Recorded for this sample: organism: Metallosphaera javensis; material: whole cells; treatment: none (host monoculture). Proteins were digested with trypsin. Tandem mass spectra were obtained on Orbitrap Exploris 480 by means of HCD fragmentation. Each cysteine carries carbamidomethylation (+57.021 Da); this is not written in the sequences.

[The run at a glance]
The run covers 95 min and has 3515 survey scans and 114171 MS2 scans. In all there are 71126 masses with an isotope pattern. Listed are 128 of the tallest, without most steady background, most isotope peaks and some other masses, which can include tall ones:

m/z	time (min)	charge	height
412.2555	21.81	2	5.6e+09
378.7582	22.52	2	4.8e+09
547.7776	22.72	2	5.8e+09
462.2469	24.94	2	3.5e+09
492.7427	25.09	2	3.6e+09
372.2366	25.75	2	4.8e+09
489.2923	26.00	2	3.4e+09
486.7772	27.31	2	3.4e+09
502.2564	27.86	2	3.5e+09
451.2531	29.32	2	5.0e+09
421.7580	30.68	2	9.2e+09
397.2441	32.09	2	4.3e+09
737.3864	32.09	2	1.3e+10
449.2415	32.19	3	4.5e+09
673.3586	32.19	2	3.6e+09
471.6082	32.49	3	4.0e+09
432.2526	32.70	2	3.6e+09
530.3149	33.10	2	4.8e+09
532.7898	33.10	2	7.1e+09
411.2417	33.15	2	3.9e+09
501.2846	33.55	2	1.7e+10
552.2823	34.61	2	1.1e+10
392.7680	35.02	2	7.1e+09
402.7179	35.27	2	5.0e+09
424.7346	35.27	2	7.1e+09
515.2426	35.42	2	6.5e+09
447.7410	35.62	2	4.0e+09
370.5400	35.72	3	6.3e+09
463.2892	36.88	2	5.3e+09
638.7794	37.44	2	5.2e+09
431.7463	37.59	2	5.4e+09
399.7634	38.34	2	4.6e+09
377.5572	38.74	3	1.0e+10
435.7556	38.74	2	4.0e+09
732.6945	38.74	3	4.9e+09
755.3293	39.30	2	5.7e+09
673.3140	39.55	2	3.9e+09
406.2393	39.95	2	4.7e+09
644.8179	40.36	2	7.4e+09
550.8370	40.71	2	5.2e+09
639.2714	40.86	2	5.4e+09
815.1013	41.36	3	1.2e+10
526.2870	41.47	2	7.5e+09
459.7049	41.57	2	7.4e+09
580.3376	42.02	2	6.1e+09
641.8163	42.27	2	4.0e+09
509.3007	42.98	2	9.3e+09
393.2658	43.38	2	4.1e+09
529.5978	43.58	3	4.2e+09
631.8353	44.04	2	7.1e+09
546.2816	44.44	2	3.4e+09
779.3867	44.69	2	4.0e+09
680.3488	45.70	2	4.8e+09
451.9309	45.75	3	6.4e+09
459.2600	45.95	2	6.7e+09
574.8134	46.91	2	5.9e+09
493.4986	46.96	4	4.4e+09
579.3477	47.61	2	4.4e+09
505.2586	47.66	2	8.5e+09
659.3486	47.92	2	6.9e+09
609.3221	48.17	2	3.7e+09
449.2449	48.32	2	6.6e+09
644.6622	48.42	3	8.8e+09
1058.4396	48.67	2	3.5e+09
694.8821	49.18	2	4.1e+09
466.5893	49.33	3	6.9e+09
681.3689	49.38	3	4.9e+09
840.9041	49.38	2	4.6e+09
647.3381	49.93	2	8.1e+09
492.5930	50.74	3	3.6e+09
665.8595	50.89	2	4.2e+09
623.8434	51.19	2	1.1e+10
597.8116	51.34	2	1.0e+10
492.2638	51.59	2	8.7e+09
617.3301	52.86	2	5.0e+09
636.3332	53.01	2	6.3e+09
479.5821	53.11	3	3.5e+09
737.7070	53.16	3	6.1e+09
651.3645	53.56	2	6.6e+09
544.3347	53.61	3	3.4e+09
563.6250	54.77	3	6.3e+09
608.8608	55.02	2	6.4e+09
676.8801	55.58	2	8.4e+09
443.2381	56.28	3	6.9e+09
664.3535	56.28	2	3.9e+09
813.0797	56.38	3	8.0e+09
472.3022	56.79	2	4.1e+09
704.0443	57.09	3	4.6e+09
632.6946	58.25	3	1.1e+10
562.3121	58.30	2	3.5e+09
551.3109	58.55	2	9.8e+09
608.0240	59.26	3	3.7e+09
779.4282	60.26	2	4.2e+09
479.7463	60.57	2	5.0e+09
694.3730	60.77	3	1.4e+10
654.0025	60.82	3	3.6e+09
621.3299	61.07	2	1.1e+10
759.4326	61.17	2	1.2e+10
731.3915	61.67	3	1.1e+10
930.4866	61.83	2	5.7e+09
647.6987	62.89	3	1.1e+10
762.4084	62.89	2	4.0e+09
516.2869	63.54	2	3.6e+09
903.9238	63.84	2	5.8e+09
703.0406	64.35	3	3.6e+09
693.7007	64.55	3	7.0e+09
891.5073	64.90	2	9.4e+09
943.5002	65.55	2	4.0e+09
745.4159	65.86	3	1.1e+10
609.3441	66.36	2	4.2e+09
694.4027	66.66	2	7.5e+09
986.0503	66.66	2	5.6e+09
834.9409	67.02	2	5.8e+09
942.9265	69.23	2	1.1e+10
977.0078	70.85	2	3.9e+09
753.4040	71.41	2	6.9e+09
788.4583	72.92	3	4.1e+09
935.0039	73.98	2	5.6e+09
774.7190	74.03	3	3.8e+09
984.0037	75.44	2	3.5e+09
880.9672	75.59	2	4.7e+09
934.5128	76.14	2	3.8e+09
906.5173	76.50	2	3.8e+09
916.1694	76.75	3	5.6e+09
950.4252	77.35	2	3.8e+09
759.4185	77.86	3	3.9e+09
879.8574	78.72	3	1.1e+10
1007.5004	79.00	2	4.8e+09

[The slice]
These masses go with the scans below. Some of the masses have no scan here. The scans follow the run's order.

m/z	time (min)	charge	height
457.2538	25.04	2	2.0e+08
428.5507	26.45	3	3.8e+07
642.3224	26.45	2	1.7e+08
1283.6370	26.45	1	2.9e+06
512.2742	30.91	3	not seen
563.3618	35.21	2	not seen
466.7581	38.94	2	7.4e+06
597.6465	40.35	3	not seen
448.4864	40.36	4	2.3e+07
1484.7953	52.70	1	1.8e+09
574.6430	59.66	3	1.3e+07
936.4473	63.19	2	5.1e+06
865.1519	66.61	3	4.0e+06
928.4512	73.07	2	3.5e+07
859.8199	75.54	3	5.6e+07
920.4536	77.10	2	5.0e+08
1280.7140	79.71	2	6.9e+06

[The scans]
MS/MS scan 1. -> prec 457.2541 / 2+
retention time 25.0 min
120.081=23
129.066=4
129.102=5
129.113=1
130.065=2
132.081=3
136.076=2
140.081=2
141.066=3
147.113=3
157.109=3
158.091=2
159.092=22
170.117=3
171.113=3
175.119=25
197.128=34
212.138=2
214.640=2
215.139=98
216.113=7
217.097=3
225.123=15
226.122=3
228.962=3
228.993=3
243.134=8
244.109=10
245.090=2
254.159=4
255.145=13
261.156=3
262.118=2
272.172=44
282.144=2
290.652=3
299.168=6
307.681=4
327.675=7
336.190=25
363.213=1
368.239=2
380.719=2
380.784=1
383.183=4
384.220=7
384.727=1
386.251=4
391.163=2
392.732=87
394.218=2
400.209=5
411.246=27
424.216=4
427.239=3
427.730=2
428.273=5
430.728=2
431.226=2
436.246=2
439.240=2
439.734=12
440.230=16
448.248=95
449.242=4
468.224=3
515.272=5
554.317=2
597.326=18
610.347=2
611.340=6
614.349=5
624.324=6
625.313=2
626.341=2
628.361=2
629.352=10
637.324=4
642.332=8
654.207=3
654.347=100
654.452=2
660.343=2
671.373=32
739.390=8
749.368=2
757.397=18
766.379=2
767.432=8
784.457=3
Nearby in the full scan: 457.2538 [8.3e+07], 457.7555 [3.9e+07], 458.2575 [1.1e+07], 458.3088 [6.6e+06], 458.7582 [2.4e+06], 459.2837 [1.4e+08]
Top candidate: ELGWRPR - very high
Identified fragments:
ion	m/z
y5-NH3	654.347
a2	215.139
p-H2O^2	448.248
y6^2	392.732
y2	272.172
y5	671.373
y3-NH3	411.246
y1	175.119
y5^2	336.190
immonium W	159.092
y4-NH3	597.326
b2-H2O	225.123
y2-NH3	255.145
int GW	244.109
b2	243.134
b6	739.390
b5	642.332
y6-NH3	767.432
y6-NH3^2	384.220
y5-NH3^2	327.675
int GW-CO	216.113
b5-H2O	624.324
y4-NH3^2	299.168
y4	614.349
int GWR	400.209
y3	428.273
y4^2	307.681
y2-H2O	254.159
b4-H2O	468.224
y1-H2O	157.109
y6	784.457
int LG	171.113
y1-NH3	158.091
b3-H2O	282.144
b5-NH3	625.313
immonium R	129.113

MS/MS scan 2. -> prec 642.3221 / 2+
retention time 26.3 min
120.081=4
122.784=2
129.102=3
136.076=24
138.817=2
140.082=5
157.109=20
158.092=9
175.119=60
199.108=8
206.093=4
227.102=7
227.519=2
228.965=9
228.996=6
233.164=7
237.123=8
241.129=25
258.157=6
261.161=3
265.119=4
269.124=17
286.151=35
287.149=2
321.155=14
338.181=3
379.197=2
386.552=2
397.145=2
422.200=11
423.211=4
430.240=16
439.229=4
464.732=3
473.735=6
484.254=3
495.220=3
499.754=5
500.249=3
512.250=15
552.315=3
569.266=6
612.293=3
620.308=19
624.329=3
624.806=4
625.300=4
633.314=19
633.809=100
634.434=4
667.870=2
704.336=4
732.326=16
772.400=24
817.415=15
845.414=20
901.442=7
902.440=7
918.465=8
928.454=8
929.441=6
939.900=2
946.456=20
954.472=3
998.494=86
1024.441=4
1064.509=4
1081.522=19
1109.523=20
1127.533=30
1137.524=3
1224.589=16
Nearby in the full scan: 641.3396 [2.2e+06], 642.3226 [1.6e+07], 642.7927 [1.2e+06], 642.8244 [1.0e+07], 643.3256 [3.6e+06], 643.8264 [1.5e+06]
Top candidate: REPEGYITYR - very high
Identified fragments:
ion	m/z
p-NH3^2	633.809
y8	998.494
y1	175.119
b2	286.151
y9	1127.533
immonium Y	136.076
y6	772.400
b8	946.456
b7	845.414
y1-H2O	157.109
b9	1109.523
p-H2O^2	633.314
b2-NH3	269.124
b6	732.326
b4	512.250
a7	817.415
y2-NH3	321.155
y3-NH3	422.200
y1-NH3	158.092
b8-H2O	928.454
int TY-CO	237.123
int EP-CO	199.108
a8	918.465
y7 iso1	902.440
int EP	227.102
y7	901.442
b8^2	473.735
b8-NH3	929.441
b5	569.266
a2	258.157
y8^2	499.754
y3	439.229
a6	704.336
int TY	265.119
b7^2	423.211
b8-H2O^2	464.732
a4	484.254
y4	552.315
b4-NH3	495.220
y2	338.181

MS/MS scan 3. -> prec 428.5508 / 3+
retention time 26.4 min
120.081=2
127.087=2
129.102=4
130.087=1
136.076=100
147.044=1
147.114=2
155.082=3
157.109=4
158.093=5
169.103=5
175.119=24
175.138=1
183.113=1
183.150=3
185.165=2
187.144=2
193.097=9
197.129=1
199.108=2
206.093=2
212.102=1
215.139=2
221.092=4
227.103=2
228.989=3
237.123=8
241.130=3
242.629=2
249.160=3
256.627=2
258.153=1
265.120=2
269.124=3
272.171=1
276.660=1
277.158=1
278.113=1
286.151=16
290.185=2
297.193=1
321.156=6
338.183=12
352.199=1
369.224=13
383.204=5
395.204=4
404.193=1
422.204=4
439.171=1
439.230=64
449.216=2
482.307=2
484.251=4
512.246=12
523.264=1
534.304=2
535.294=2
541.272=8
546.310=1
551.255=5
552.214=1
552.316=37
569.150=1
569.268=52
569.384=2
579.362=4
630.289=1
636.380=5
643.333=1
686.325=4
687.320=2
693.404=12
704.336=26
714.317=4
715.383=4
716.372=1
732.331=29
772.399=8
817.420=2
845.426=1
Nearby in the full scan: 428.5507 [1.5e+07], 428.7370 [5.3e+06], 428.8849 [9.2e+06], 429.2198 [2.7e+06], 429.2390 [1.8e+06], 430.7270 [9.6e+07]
The same neutral mass as scan 2, in a different charge state and at about the same time. The peaks in common include scan 2's b4, b5, b6, y1, y2, y3, y4 and y6.
Top candidate: REPEGYITYR - very high
Identified fragments:
ion	m/z
immonium Y	136.076
y3	439.230
b5	569.268
y4	552.316
b6	732.331
a6	704.336
y1	175.119
b2	286.151
y2	338.183
b4	512.246
int GY-CO	193.097
a5	541.272
int TY-CO	237.123
y6	772.399
y2-NH3	321.156
b3	383.204
b5-H2O	551.255
y1-NH3	158.093
a4	484.251
y5	715.383
int GY	221.092
b6-H2O	714.317
y3-NH3	422.204
y1-H2O	157.109
b2-NH3	269.124
int TY	265.120
y4-H2O	534.304
b4^2	256.627
int IT-CO	187.144
int IT	215.139
int EP-CO	199.108
int EP	227.103
a2	258.153
y4^2	276.660
int IT-H2O	197.129

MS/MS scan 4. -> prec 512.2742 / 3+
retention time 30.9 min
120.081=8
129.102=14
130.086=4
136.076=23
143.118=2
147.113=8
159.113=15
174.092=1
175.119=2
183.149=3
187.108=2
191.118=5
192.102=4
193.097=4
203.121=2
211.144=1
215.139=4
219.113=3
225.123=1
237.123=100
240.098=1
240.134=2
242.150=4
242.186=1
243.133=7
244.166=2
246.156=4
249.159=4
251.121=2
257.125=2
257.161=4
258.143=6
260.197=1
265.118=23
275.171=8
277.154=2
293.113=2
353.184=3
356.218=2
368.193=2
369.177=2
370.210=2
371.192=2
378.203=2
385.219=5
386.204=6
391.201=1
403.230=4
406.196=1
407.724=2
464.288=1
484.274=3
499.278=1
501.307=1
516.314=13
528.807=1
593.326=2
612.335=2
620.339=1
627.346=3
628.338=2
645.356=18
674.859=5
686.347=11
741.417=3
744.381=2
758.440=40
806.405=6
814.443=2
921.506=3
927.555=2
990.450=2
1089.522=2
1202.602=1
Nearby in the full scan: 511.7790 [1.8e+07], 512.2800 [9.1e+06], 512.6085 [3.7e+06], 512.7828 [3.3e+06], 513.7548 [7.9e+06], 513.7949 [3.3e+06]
Top candidate: SVYEEPVRSEVIK - very high
Identified fragments:
ion	m/z
immonium Y	136.076
a2	159.113
y1-H2O	129.102
b12-NH3^2	686.347
y1	147.113
y11^2	674.859
y1-NH3	130.086
y8	927.555
b2	187.108
y10^2	593.326
y2-H2O	242.186
y8^2	464.288
y9^2	528.807
y2	260.197

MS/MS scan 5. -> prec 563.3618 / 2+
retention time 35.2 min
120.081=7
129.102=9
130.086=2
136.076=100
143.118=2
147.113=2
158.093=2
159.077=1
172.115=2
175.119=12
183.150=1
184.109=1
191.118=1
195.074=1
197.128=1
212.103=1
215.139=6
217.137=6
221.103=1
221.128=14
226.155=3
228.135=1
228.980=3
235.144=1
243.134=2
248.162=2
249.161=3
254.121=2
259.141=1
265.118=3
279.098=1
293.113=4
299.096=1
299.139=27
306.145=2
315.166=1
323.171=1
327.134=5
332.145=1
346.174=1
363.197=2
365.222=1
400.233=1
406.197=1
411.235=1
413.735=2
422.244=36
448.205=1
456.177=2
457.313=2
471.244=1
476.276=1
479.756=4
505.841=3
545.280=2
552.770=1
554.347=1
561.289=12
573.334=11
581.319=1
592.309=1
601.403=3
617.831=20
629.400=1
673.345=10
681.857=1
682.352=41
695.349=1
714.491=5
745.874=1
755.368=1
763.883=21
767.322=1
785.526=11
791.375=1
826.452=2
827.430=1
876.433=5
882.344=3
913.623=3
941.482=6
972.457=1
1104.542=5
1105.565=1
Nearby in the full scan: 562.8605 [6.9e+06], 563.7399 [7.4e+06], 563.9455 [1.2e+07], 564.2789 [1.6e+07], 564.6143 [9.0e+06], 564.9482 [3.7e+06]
Top candidate: NPKAISILIR at M+1 - high
Identified fragments:
ion	m/z
y1	175.119
y7	785.526
y6	714.491
y9^2	505.841
y8	913.623
y5	601.403
y1-NH3	158.093
y8^2	457.313
b2	212.103
a2	184.109
b3-NH3	323.171
b4	411.235
b2-NH3	195.074
p-NH3^2	554.347

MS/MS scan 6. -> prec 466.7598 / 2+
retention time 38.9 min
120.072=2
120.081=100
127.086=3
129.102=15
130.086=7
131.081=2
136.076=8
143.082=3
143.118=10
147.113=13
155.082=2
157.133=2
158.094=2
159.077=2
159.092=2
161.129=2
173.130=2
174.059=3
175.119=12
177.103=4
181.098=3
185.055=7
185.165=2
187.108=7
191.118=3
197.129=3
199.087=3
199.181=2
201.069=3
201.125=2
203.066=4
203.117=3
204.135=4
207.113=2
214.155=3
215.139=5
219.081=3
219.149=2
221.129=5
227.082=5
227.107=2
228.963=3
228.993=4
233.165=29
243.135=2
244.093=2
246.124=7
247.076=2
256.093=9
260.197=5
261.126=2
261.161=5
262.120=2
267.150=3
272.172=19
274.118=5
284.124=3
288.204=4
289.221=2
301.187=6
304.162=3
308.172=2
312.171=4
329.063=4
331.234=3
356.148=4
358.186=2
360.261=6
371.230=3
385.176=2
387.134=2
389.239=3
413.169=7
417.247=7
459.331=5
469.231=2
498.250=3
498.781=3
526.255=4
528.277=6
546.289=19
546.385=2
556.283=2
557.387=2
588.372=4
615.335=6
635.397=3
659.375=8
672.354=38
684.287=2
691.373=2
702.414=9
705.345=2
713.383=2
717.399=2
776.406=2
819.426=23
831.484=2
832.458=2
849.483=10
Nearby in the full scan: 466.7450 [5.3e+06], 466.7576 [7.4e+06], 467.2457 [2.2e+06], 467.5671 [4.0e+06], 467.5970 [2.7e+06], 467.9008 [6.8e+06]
Top candidate: IFGPEEIK - moderate
Identified fragments:
ion	m/z
immonium F	120.081
y6	672.354
a2	233.165
y7	819.426
y1-H2O	129.102
y1	147.113
y1-NH3	130.086
int GPEE	413.169
y5	615.335
b2	261.161
y2	260.197
int PEE	356.148
y3	389.239
int GPE	284.124
y3-H2O	371.230
y5^2	308.172
int PEEI	469.231

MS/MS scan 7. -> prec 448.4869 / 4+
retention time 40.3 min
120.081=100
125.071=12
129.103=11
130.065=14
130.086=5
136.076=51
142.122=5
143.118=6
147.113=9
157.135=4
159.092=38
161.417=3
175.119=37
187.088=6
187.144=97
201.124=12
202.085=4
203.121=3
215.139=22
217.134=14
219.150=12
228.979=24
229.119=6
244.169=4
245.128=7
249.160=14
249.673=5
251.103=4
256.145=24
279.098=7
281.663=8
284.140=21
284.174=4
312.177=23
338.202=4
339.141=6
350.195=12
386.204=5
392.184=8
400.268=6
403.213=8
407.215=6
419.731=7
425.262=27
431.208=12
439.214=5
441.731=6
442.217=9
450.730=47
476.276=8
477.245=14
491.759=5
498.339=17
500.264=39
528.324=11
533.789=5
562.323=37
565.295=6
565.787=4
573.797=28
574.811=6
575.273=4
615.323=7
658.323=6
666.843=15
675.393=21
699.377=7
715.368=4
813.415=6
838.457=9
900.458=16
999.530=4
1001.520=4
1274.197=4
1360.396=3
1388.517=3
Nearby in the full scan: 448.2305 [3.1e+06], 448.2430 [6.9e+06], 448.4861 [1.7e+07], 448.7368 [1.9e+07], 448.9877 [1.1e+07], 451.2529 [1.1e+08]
Top candidate: TIFPWFVSNHHLHR - very high
Identified fragments:
ion	m/z
immonium F	120.081
a2	187.144
y7^2	450.730
y8^2	500.264
immonium W	159.092
y1	175.119
y4	562.323
y9^2	573.797
y3	425.262
int PW-CO	256.145
y2	312.177
b2	215.139
int PW	284.140
y7	900.458
y10^2	666.843
int FP-CO	217.134
y11^3	477.245
y5^2	350.195
int FPW	431.208
y7-NH3^2	442.217
y4^2	281.663
int FP	245.128
y5	699.377
y10-NH3^2	658.323
y6^2	407.215
y7-H2O^2	441.731
y6	813.415
int SNH	339.141
y9-NH3^2	565.295
y8-NH3^2	491.759
y8	999.530
y11^2	715.368

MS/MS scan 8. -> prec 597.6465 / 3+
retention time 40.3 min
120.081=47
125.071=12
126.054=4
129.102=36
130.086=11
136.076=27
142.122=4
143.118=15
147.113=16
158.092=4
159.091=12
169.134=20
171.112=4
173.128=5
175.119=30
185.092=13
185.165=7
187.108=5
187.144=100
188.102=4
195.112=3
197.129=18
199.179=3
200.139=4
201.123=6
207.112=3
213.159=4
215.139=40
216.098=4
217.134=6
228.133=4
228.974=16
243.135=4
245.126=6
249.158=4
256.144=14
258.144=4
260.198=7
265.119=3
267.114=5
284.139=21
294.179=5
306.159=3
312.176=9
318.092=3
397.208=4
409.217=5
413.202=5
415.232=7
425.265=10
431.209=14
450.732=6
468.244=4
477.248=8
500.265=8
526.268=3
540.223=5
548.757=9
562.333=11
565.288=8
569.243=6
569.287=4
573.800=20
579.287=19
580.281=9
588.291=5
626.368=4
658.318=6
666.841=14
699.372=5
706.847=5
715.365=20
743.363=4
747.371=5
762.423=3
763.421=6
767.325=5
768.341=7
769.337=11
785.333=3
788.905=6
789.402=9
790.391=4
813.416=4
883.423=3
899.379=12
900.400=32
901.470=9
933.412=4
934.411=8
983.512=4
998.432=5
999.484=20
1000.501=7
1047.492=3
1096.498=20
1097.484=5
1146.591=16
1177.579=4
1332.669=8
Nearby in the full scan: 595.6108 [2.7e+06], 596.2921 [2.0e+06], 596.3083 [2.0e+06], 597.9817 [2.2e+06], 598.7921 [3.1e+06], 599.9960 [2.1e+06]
Same neutral mass as scan 7, in a different charge state and at about the same time. Recurring here: that scan's y5, y6, y7^2, y8^2, y9^2, y10^2, y11^2 and y11^3.
Top candidate: TIFPWFVSNHHLHR - very high
Identified fragments:
ion	m/z
a2	187.144
immonium F	120.081
b2	215.139
y1	175.119
y9^2	573.800
y11^2	715.365
b2-H2O	197.129
y9	1146.591
y10^2	666.841
int FPW	431.209
immonium W	159.091
y3	425.265
y12^2 iso1	789.402
y2	312.176
y11^3	477.248
y10	1332.669
y8^2	500.265
y9-NH3^2	565.288
y12^2	788.905
y7^2	450.732
y10-NH3^2	658.318
y11-NH3^2	706.847
y5	699.372
y6	813.416
y1-NH3	158.092
y7-NH3	883.423
y12^3	526.268

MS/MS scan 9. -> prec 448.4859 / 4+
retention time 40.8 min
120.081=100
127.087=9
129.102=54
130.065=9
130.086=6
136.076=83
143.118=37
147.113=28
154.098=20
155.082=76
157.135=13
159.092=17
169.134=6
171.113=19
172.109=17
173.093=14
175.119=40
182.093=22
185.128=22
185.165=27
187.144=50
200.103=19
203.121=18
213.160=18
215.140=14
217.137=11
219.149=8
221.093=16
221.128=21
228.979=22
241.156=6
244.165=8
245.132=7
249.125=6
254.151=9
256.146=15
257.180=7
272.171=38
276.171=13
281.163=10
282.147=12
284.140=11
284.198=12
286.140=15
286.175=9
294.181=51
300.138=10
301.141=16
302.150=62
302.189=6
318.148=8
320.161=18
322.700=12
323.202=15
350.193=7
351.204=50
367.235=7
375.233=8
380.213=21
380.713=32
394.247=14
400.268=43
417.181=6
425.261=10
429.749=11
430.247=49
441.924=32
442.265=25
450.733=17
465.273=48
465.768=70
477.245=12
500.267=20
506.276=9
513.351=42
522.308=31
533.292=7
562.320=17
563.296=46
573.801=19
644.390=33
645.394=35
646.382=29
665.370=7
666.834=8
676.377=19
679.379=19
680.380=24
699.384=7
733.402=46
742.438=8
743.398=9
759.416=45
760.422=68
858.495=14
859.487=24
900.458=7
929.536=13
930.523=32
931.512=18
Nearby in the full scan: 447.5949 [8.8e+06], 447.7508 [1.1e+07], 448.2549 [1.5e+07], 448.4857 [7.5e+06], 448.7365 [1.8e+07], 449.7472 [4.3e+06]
Same neutral mass as scan 8, at another charge and at about the same time. Shared peaks include scan 8's y1, y3, y5, y7^2, y8^2, y9^2, y10^2 and y11^3.
Top candidate: TIFPWFVSNHHLHR - high
Identified fragments:
ion	m/z
immonium F	120.081
a2	187.144
y1	175.119
y8^2	500.267
y9^2	573.801
immonium W	159.092
y4	562.320
y7^2	450.733
b2	215.140
y11^3	477.245
y3	425.261
y10^2	666.834
y7	900.458
y5^2	350.193
y5	699.384
Likely also present: QAVIAVDMIKPR, 3+, precursor 447.60. Ions: b2 200.103, y2 272.171, y3 400.268, y4 513.351, y5 644.390, y6 759.416

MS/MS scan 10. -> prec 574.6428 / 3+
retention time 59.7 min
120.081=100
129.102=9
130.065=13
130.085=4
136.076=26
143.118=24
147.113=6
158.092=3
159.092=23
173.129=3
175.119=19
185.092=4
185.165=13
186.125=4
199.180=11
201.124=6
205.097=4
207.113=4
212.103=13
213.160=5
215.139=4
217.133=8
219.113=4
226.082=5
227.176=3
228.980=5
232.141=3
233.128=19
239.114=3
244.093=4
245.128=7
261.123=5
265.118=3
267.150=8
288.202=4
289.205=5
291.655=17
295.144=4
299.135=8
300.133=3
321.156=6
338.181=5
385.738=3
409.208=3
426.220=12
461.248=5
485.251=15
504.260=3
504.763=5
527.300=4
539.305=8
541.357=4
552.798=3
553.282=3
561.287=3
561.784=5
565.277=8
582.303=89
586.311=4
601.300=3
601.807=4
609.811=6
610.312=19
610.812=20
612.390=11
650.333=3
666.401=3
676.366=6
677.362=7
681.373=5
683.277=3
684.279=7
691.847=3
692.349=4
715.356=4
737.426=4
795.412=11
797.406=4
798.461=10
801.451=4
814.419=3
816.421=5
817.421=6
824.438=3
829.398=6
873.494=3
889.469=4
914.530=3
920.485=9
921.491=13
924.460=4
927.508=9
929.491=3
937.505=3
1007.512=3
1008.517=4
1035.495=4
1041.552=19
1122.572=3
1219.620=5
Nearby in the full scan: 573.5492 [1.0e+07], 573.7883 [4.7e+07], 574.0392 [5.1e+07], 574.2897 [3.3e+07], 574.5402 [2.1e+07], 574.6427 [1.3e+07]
Top candidate: no reliable match

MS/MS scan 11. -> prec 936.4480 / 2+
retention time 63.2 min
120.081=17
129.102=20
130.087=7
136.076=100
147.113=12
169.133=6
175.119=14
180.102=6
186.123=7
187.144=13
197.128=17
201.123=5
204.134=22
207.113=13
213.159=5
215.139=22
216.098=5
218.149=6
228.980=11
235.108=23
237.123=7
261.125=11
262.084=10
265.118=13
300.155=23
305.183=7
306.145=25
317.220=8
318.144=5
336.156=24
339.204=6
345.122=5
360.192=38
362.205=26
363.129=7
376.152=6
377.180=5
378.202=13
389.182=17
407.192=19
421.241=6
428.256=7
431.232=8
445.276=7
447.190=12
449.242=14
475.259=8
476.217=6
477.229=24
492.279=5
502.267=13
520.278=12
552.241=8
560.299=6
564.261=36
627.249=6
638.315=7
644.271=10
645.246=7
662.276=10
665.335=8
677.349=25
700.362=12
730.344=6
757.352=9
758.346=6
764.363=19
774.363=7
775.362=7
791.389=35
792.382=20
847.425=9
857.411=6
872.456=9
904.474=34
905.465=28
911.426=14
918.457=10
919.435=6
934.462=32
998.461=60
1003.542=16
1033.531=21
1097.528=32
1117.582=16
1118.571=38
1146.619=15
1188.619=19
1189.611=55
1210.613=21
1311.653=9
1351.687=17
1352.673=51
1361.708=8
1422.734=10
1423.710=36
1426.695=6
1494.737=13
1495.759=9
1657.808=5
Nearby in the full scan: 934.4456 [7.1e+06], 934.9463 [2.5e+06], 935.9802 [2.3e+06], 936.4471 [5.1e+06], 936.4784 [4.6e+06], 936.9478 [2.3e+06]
Top candidate: ADLM(+15.99)NTLVSFGM(+15.99)DQIGK - very high
Identified fragments:
ion	m/z
y9	998.461
y10	1097.528
y9-CH4SO	934.462
b3	300.155
y2	204.134
y10-CH4SO	1033.531
y11	1210.613
y1-H2O	129.102
y7	764.363
immonium F	120.081
y11-CH4SO	1146.619
y8	911.426
b4	447.190
y1	147.113
y7-CH4SO	700.362
b6	662.276
b6-H2O	644.271
y8-CH4SO	847.425
b7-H2O	757.352
y12	1311.653
y13-CH4SO	1361.708
y3	317.220
b7	775.362
y4	445.276
y2-H2O	186.123
y4-NH3	428.256
y1-NH3	130.087
b6-NH3	645.246
b7-NH3	758.346
y5	560.299
b8-NH3	857.411
int LM(+15.99)NT	476.217
int DLM(+15.99)	376.152

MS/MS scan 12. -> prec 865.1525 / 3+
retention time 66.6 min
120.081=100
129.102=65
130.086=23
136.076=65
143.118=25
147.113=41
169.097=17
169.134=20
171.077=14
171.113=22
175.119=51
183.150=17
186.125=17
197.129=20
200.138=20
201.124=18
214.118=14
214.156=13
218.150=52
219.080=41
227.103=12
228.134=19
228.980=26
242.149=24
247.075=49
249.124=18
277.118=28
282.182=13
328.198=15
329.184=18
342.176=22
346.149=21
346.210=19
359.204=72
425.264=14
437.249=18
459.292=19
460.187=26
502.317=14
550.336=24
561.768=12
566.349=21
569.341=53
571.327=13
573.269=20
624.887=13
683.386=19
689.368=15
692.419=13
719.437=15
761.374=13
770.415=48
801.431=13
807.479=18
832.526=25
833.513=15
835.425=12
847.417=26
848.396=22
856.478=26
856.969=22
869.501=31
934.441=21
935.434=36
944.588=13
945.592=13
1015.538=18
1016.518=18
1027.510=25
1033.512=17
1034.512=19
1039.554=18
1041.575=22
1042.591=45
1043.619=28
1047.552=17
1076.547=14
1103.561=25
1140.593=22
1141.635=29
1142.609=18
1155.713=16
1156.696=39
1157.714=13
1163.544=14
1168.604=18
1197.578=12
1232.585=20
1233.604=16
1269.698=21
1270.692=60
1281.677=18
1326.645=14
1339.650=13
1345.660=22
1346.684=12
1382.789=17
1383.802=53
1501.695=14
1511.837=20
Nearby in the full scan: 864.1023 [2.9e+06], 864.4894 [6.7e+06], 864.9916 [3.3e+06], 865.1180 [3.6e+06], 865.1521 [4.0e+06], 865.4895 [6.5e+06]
Top candidate: QLGKPVILATQVLESM(+15.99)VSNPLPSR - high
Identified fragments:
ion	m/z
y3	359.204
y5	569.341
y1	175.119
y7	770.415
b8-NH3	832.526
y10	1103.561
b2	242.149
y3-NH3	342.176
b11-H2O^2	566.349
y11	1232.585
y6	683.386
y4-NH3^2	228.134
y12-CH4SO	1281.677
int TQV	329.184
y9	1016.518
y10-CH4SO	1039.554
b7-NH3	719.437
b10-H2O^2	502.317
a2	214.156
b12^2	624.887

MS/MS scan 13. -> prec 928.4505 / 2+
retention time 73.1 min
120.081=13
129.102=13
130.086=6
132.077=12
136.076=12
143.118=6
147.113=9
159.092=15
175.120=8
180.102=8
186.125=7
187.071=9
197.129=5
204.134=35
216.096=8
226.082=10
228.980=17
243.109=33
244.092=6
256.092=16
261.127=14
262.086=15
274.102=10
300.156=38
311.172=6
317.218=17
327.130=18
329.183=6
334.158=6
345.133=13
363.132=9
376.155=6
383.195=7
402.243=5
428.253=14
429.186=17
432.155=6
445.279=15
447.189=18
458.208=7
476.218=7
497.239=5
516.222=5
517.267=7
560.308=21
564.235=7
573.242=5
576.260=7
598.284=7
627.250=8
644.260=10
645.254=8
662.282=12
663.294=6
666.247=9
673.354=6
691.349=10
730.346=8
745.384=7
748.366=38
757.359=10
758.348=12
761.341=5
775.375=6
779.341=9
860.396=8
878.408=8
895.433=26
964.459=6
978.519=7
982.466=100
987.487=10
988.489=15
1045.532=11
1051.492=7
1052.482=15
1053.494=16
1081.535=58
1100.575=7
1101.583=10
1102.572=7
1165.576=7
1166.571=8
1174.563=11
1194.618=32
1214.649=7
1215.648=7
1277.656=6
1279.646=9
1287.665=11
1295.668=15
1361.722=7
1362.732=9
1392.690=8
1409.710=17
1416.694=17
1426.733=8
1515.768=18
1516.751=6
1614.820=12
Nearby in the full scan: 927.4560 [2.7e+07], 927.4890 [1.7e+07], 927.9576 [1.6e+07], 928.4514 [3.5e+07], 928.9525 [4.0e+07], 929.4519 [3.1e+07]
Compared with scan 11, this peptide measures about 15.99 Da lighter. Shared peaks include that scan's b3, b4, b6, y1, y2, y3, y4 and y5. Shifted by that mass: scan 11's y7 to 748.366, y8 to 895.433, y9 to 982.466, y10 to 1081.535, y11 to 1194.618.
Top candidate: ADLM(+15.99)NTLVSFGMDQIGK - very high
Identified fragments:
ion	m/z
y9	982.466
y10	1081.535
b3	300.156
y7	748.366
y2	204.134
y11	1194.618
y8	895.433
y5	560.308
b4	447.189
y13	1409.710
y3	317.218
y4	445.279
y12	1295.668
int M(+15.99)N	262.086
y4-NH3	428.253
int LM(+15.99)	261.127
immonium F	120.081
y1-H2O	129.102
b6	662.282
y6	691.349
b7-H2O	757.359
y1	147.113
int M(+15.99)NT	363.132
b2	187.071
b6-NH3	645.254
int NT	216.096
y8-NH3	878.408
y13-NH3	1392.690
b6-CH4SO	598.284
int LM(+15.99)NT	476.218
y2-H2O	186.125
b4-CH4SO	383.195
y1-NH3	130.086
int DQ	244.092
int DLM(+15.99)	376.155
y12-H2O	1277.656
int NTL-H2O	311.172
int NTL	329.183
y9-H2O	964.459
int GMDQ	432.155
b5-CH4SO	497.239
Likely also present: DGTAVYGEYDVVVEIEGKDLDDINR, 3+, precursor 928.78. Ions: y1 175.120, b3 274.102, y3 402.243, y6 745.384, y9 1045.532, y10 1174.563, y12 1416.694, y13 1515.768

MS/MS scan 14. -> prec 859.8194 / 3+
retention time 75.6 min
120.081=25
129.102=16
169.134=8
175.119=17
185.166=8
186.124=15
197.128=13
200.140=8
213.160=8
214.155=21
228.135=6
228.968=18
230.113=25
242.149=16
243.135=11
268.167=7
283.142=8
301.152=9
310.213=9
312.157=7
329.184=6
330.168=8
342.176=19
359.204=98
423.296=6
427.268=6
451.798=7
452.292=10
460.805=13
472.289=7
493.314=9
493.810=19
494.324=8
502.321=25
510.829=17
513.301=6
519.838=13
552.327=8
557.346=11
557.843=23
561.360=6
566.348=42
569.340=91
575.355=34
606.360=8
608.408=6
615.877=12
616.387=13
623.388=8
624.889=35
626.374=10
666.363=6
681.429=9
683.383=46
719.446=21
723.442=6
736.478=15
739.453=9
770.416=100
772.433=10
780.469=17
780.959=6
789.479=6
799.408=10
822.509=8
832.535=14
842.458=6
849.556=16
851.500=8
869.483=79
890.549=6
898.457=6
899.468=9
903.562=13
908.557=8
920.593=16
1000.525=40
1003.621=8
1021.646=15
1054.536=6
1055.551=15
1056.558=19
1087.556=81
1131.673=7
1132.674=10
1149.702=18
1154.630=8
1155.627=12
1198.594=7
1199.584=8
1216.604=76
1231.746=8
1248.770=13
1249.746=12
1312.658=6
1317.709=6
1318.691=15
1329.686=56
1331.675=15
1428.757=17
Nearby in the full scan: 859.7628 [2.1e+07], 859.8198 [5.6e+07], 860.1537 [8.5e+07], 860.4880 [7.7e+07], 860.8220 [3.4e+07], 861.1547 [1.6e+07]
Against scan 12, the neutral mass is about 16.00 Da lighter. The peaks in common include scan 12's b2, b12^2, y1, y3, y5, y6 and y7. Shifted by that mass: that scan's y9 to 1000.525, y10 to 1087.556, y11 to 1216.604.
Top candidate: QLGKPVILATQVLESMVSNPLPSR - very high
Identified fragments:
ion	m/z
y7	770.416
y3	359.204
y5	569.340
y10	1087.556
y8	869.483
y11	1216.604
y12	1329.686
y6	683.383
b11-H2O^2	566.348
y9	1000.525
b12^2	624.889
b11^2	575.355
int TQ	230.113
b10-H2O^2	502.321
a2	214.155
b7-NH3	719.446
y3-NH3	342.176
b11	1149.702
b15-H2O^2	780.469
y1	175.119
y13	1428.757
b9	920.593
b8	849.556
b2	242.149
b10	1021.646
b7	736.478
int GK	186.124
b8-NH3	832.535
b9^2	460.805
b12	1248.770
b9-NH3	903.562
int PV	197.128
b12-H2O^2	615.877
int LE	243.135
b9-NH3^2	452.292
b11-NH3	1132.674
int PVI	310.213
int ATQ	301.152
b13^2	681.429
int VI	213.160
int LES	330.168
b10-H2O	1003.621
y11-NH3	1199.584
int ATQ-H2O	283.142
int PV-CO	169.134
b6	623.388
b6-NH3	606.360
int VI-CO	185.166
b12-NH3	1231.746
y4	472.289
y11-H2O	1198.594
b9-H2O^2	451.798
int LES-H2O	312.157
y4-NH3^2	228.135
b4	427.268
y12-NH3	1312.658
int TQV	329.184
b15-NH3^2	780.959
int PVIL	423.296
y6-NH3	666.363

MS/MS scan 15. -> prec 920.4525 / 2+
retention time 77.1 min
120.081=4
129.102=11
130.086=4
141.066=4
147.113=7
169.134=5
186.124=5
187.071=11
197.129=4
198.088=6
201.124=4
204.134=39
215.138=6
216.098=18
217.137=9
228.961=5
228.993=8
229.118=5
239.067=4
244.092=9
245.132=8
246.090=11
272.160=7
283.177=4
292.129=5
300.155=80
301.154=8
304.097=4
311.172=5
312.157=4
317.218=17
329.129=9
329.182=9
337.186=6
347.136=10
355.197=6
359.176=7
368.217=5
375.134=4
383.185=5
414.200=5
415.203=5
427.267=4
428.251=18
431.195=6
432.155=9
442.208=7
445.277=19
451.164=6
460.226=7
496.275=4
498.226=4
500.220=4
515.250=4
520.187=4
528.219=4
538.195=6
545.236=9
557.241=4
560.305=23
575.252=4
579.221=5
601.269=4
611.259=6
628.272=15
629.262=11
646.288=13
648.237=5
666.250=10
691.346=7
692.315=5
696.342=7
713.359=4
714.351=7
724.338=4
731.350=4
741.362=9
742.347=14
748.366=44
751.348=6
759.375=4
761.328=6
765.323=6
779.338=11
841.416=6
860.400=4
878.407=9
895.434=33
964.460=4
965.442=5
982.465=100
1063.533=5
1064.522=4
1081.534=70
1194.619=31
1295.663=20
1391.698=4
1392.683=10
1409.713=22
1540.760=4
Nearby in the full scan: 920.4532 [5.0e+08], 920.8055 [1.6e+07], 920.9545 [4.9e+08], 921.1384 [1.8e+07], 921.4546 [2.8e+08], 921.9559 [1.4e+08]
Compared with scan 13, the neutral mass is about 16.00 Da lighter. Shared peaks include scan 13's y6, y7, y8, y9, y10, y11, y12 and y13. Shifted by that mass: that scan's b4 to 431.195, b6 to 646.288.
Top candidate: ADLMNTLVSFGMDQIGK - very high
Identified fragments:
ion	m/z
y9	982.465
b3	300.155
y10	1081.534
y7	748.366
y2	204.134
y8	895.434
y11	1194.619
y5	560.305
y13	1409.713
y12	1295.663
y4	445.277
y4-NH3	428.251
int NT	216.098
y3	317.218
b6-H2O	628.272
b7-NH3	742.347
b6	646.288
y1-H2O	129.102
b6-NH3	629.262
int MN	246.090
b2	187.071
y13-NH3	1392.683
int MNT	347.136
b7-H2O	741.362
int DQ	244.092
int MNT-H2O	329.129
int LM-CO	217.137
int NTL	329.182
y8-NH3	878.407
b5	545.236
int GMDQ	432.155
int LM	245.132
y6	691.346
a3	272.160
y1	147.113
int LMN	359.176
int LMNT	460.226
int TL	215.138
b4	431.195
int FGMD	451.164
b8-NH3	841.416
int NT-H2O	198.088
y9-NH3	965.442
int NTL-H2O	311.172
int DL	229.118
y2-H2O	186.124
y10-H2O	1063.533
int SFG	292.129
int DQIG	414.200
int MDQ	375.134
y1-NH3	130.086
y9-H2O	964.460
y14	1540.760
immonium F	120.081
y13-H2O	1391.698
int DL-CO	201.124
y4-H2O	427.267
b7	759.375
int GMD	304.097
int TL-H2O	197.129

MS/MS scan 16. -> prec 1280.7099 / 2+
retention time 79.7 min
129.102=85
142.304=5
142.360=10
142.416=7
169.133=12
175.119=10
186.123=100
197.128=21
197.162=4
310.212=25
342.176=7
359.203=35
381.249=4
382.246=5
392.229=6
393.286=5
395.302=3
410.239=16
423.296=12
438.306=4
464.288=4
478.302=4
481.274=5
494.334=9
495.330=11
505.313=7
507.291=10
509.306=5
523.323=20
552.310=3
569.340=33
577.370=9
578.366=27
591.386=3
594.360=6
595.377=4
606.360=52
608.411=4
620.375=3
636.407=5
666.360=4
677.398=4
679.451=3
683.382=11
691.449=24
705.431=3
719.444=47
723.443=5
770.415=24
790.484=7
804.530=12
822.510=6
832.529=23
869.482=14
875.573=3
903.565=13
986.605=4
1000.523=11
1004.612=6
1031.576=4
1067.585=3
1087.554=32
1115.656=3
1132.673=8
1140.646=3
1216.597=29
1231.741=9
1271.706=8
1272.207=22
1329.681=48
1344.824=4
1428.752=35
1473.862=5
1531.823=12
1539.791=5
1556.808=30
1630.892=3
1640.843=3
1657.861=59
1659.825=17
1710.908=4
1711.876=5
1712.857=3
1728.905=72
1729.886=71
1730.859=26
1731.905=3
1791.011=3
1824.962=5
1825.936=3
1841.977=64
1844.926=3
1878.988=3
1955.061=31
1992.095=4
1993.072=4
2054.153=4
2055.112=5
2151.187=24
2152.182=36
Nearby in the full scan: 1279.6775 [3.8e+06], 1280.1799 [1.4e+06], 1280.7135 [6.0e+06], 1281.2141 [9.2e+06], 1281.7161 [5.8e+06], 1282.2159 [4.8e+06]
Compared with scan 14, the neutral mass is about 17.03 Da lighter. The peaks in common include that scan's y6, y7, y8, y9, y10, y11, y12 and y13. Shifted by that mass: scan 14's b4 to 410.239, b6 to 606.360, b7 to 719.444, b8 to 832.529, b9 to 903.565.
Top candidate: (-17.03)-QLGKPVILATQVLESMVSNPLPSR - very high
Identified fragments:
ion	m/z
int GK	186.123
y16	1728.905
y17	1841.977
y15	1657.861
b6	606.360
y12	1329.681
b7	719.444
y20 iso1	2152.182
y3	359.203
y13	1428.752
y5	569.340
y10	1087.554
y18	1955.061
y14	1556.808
y11	1216.597
a6	578.366
int PVI	310.212
a7	691.449
y20	2151.187
y7	770.415
b8	832.529
p-NH3^2	1272.207
a2	197.128
b4	410.239
y8	869.482
b9	903.565
int PVIL	423.296
a8	804.530
y6	683.382
y9	1000.523
b5	507.291
y1	175.119
int PVILA	494.334
b12	1231.741
p-H2O^2	1271.706
b11	1132.673
y3-NH3	342.176
b4-H2O	392.229
b10	1004.612
b14	1473.862
y14-NH3	1539.791
y16-NH3	1711.876
y17-NH3	1824.962
a4	382.246
b13	1344.824
int PVILAT	595.377
b10-H2O	986.605
b19	1992.095
int KPVI	438.306
y6-NH3	666.360
y15-NH3	1640.843
a9	875.573
y5-NH3	552.310
y20-NH3^2	1067.585
b17	1791.011

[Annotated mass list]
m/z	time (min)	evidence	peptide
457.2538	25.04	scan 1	ELGWRPR
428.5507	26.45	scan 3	REPEGYITYR
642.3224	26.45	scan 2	REPEGYITYR
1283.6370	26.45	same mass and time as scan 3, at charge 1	REPEGYITYR
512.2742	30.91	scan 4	SVYEEPVRSEVIK
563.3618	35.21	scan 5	NPKAISILIR at M+1
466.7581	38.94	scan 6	IFGPEEIK (uncertain)
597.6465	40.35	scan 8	TIFPWFVSNHHLHR
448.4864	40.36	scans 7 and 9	TIFPWFVSNHHLHR
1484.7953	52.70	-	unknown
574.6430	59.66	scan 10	unknown
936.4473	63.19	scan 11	ADLM(+15.99)NTLVSFGM(+15.99)DQIGK
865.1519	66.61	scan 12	QLGKPVILATQVLESM(+15.99)VSNPLPSR
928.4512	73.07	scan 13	ADLM(+15.99)NTLVSFGMDQIGK
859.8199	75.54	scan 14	QLGKPVILATQVLESMVSNPLPSR
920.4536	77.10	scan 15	ADLMNTLVSFGMDQIGK
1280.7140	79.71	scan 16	(-17.03)-QLGKPVILATQVLESMVSNPLPSR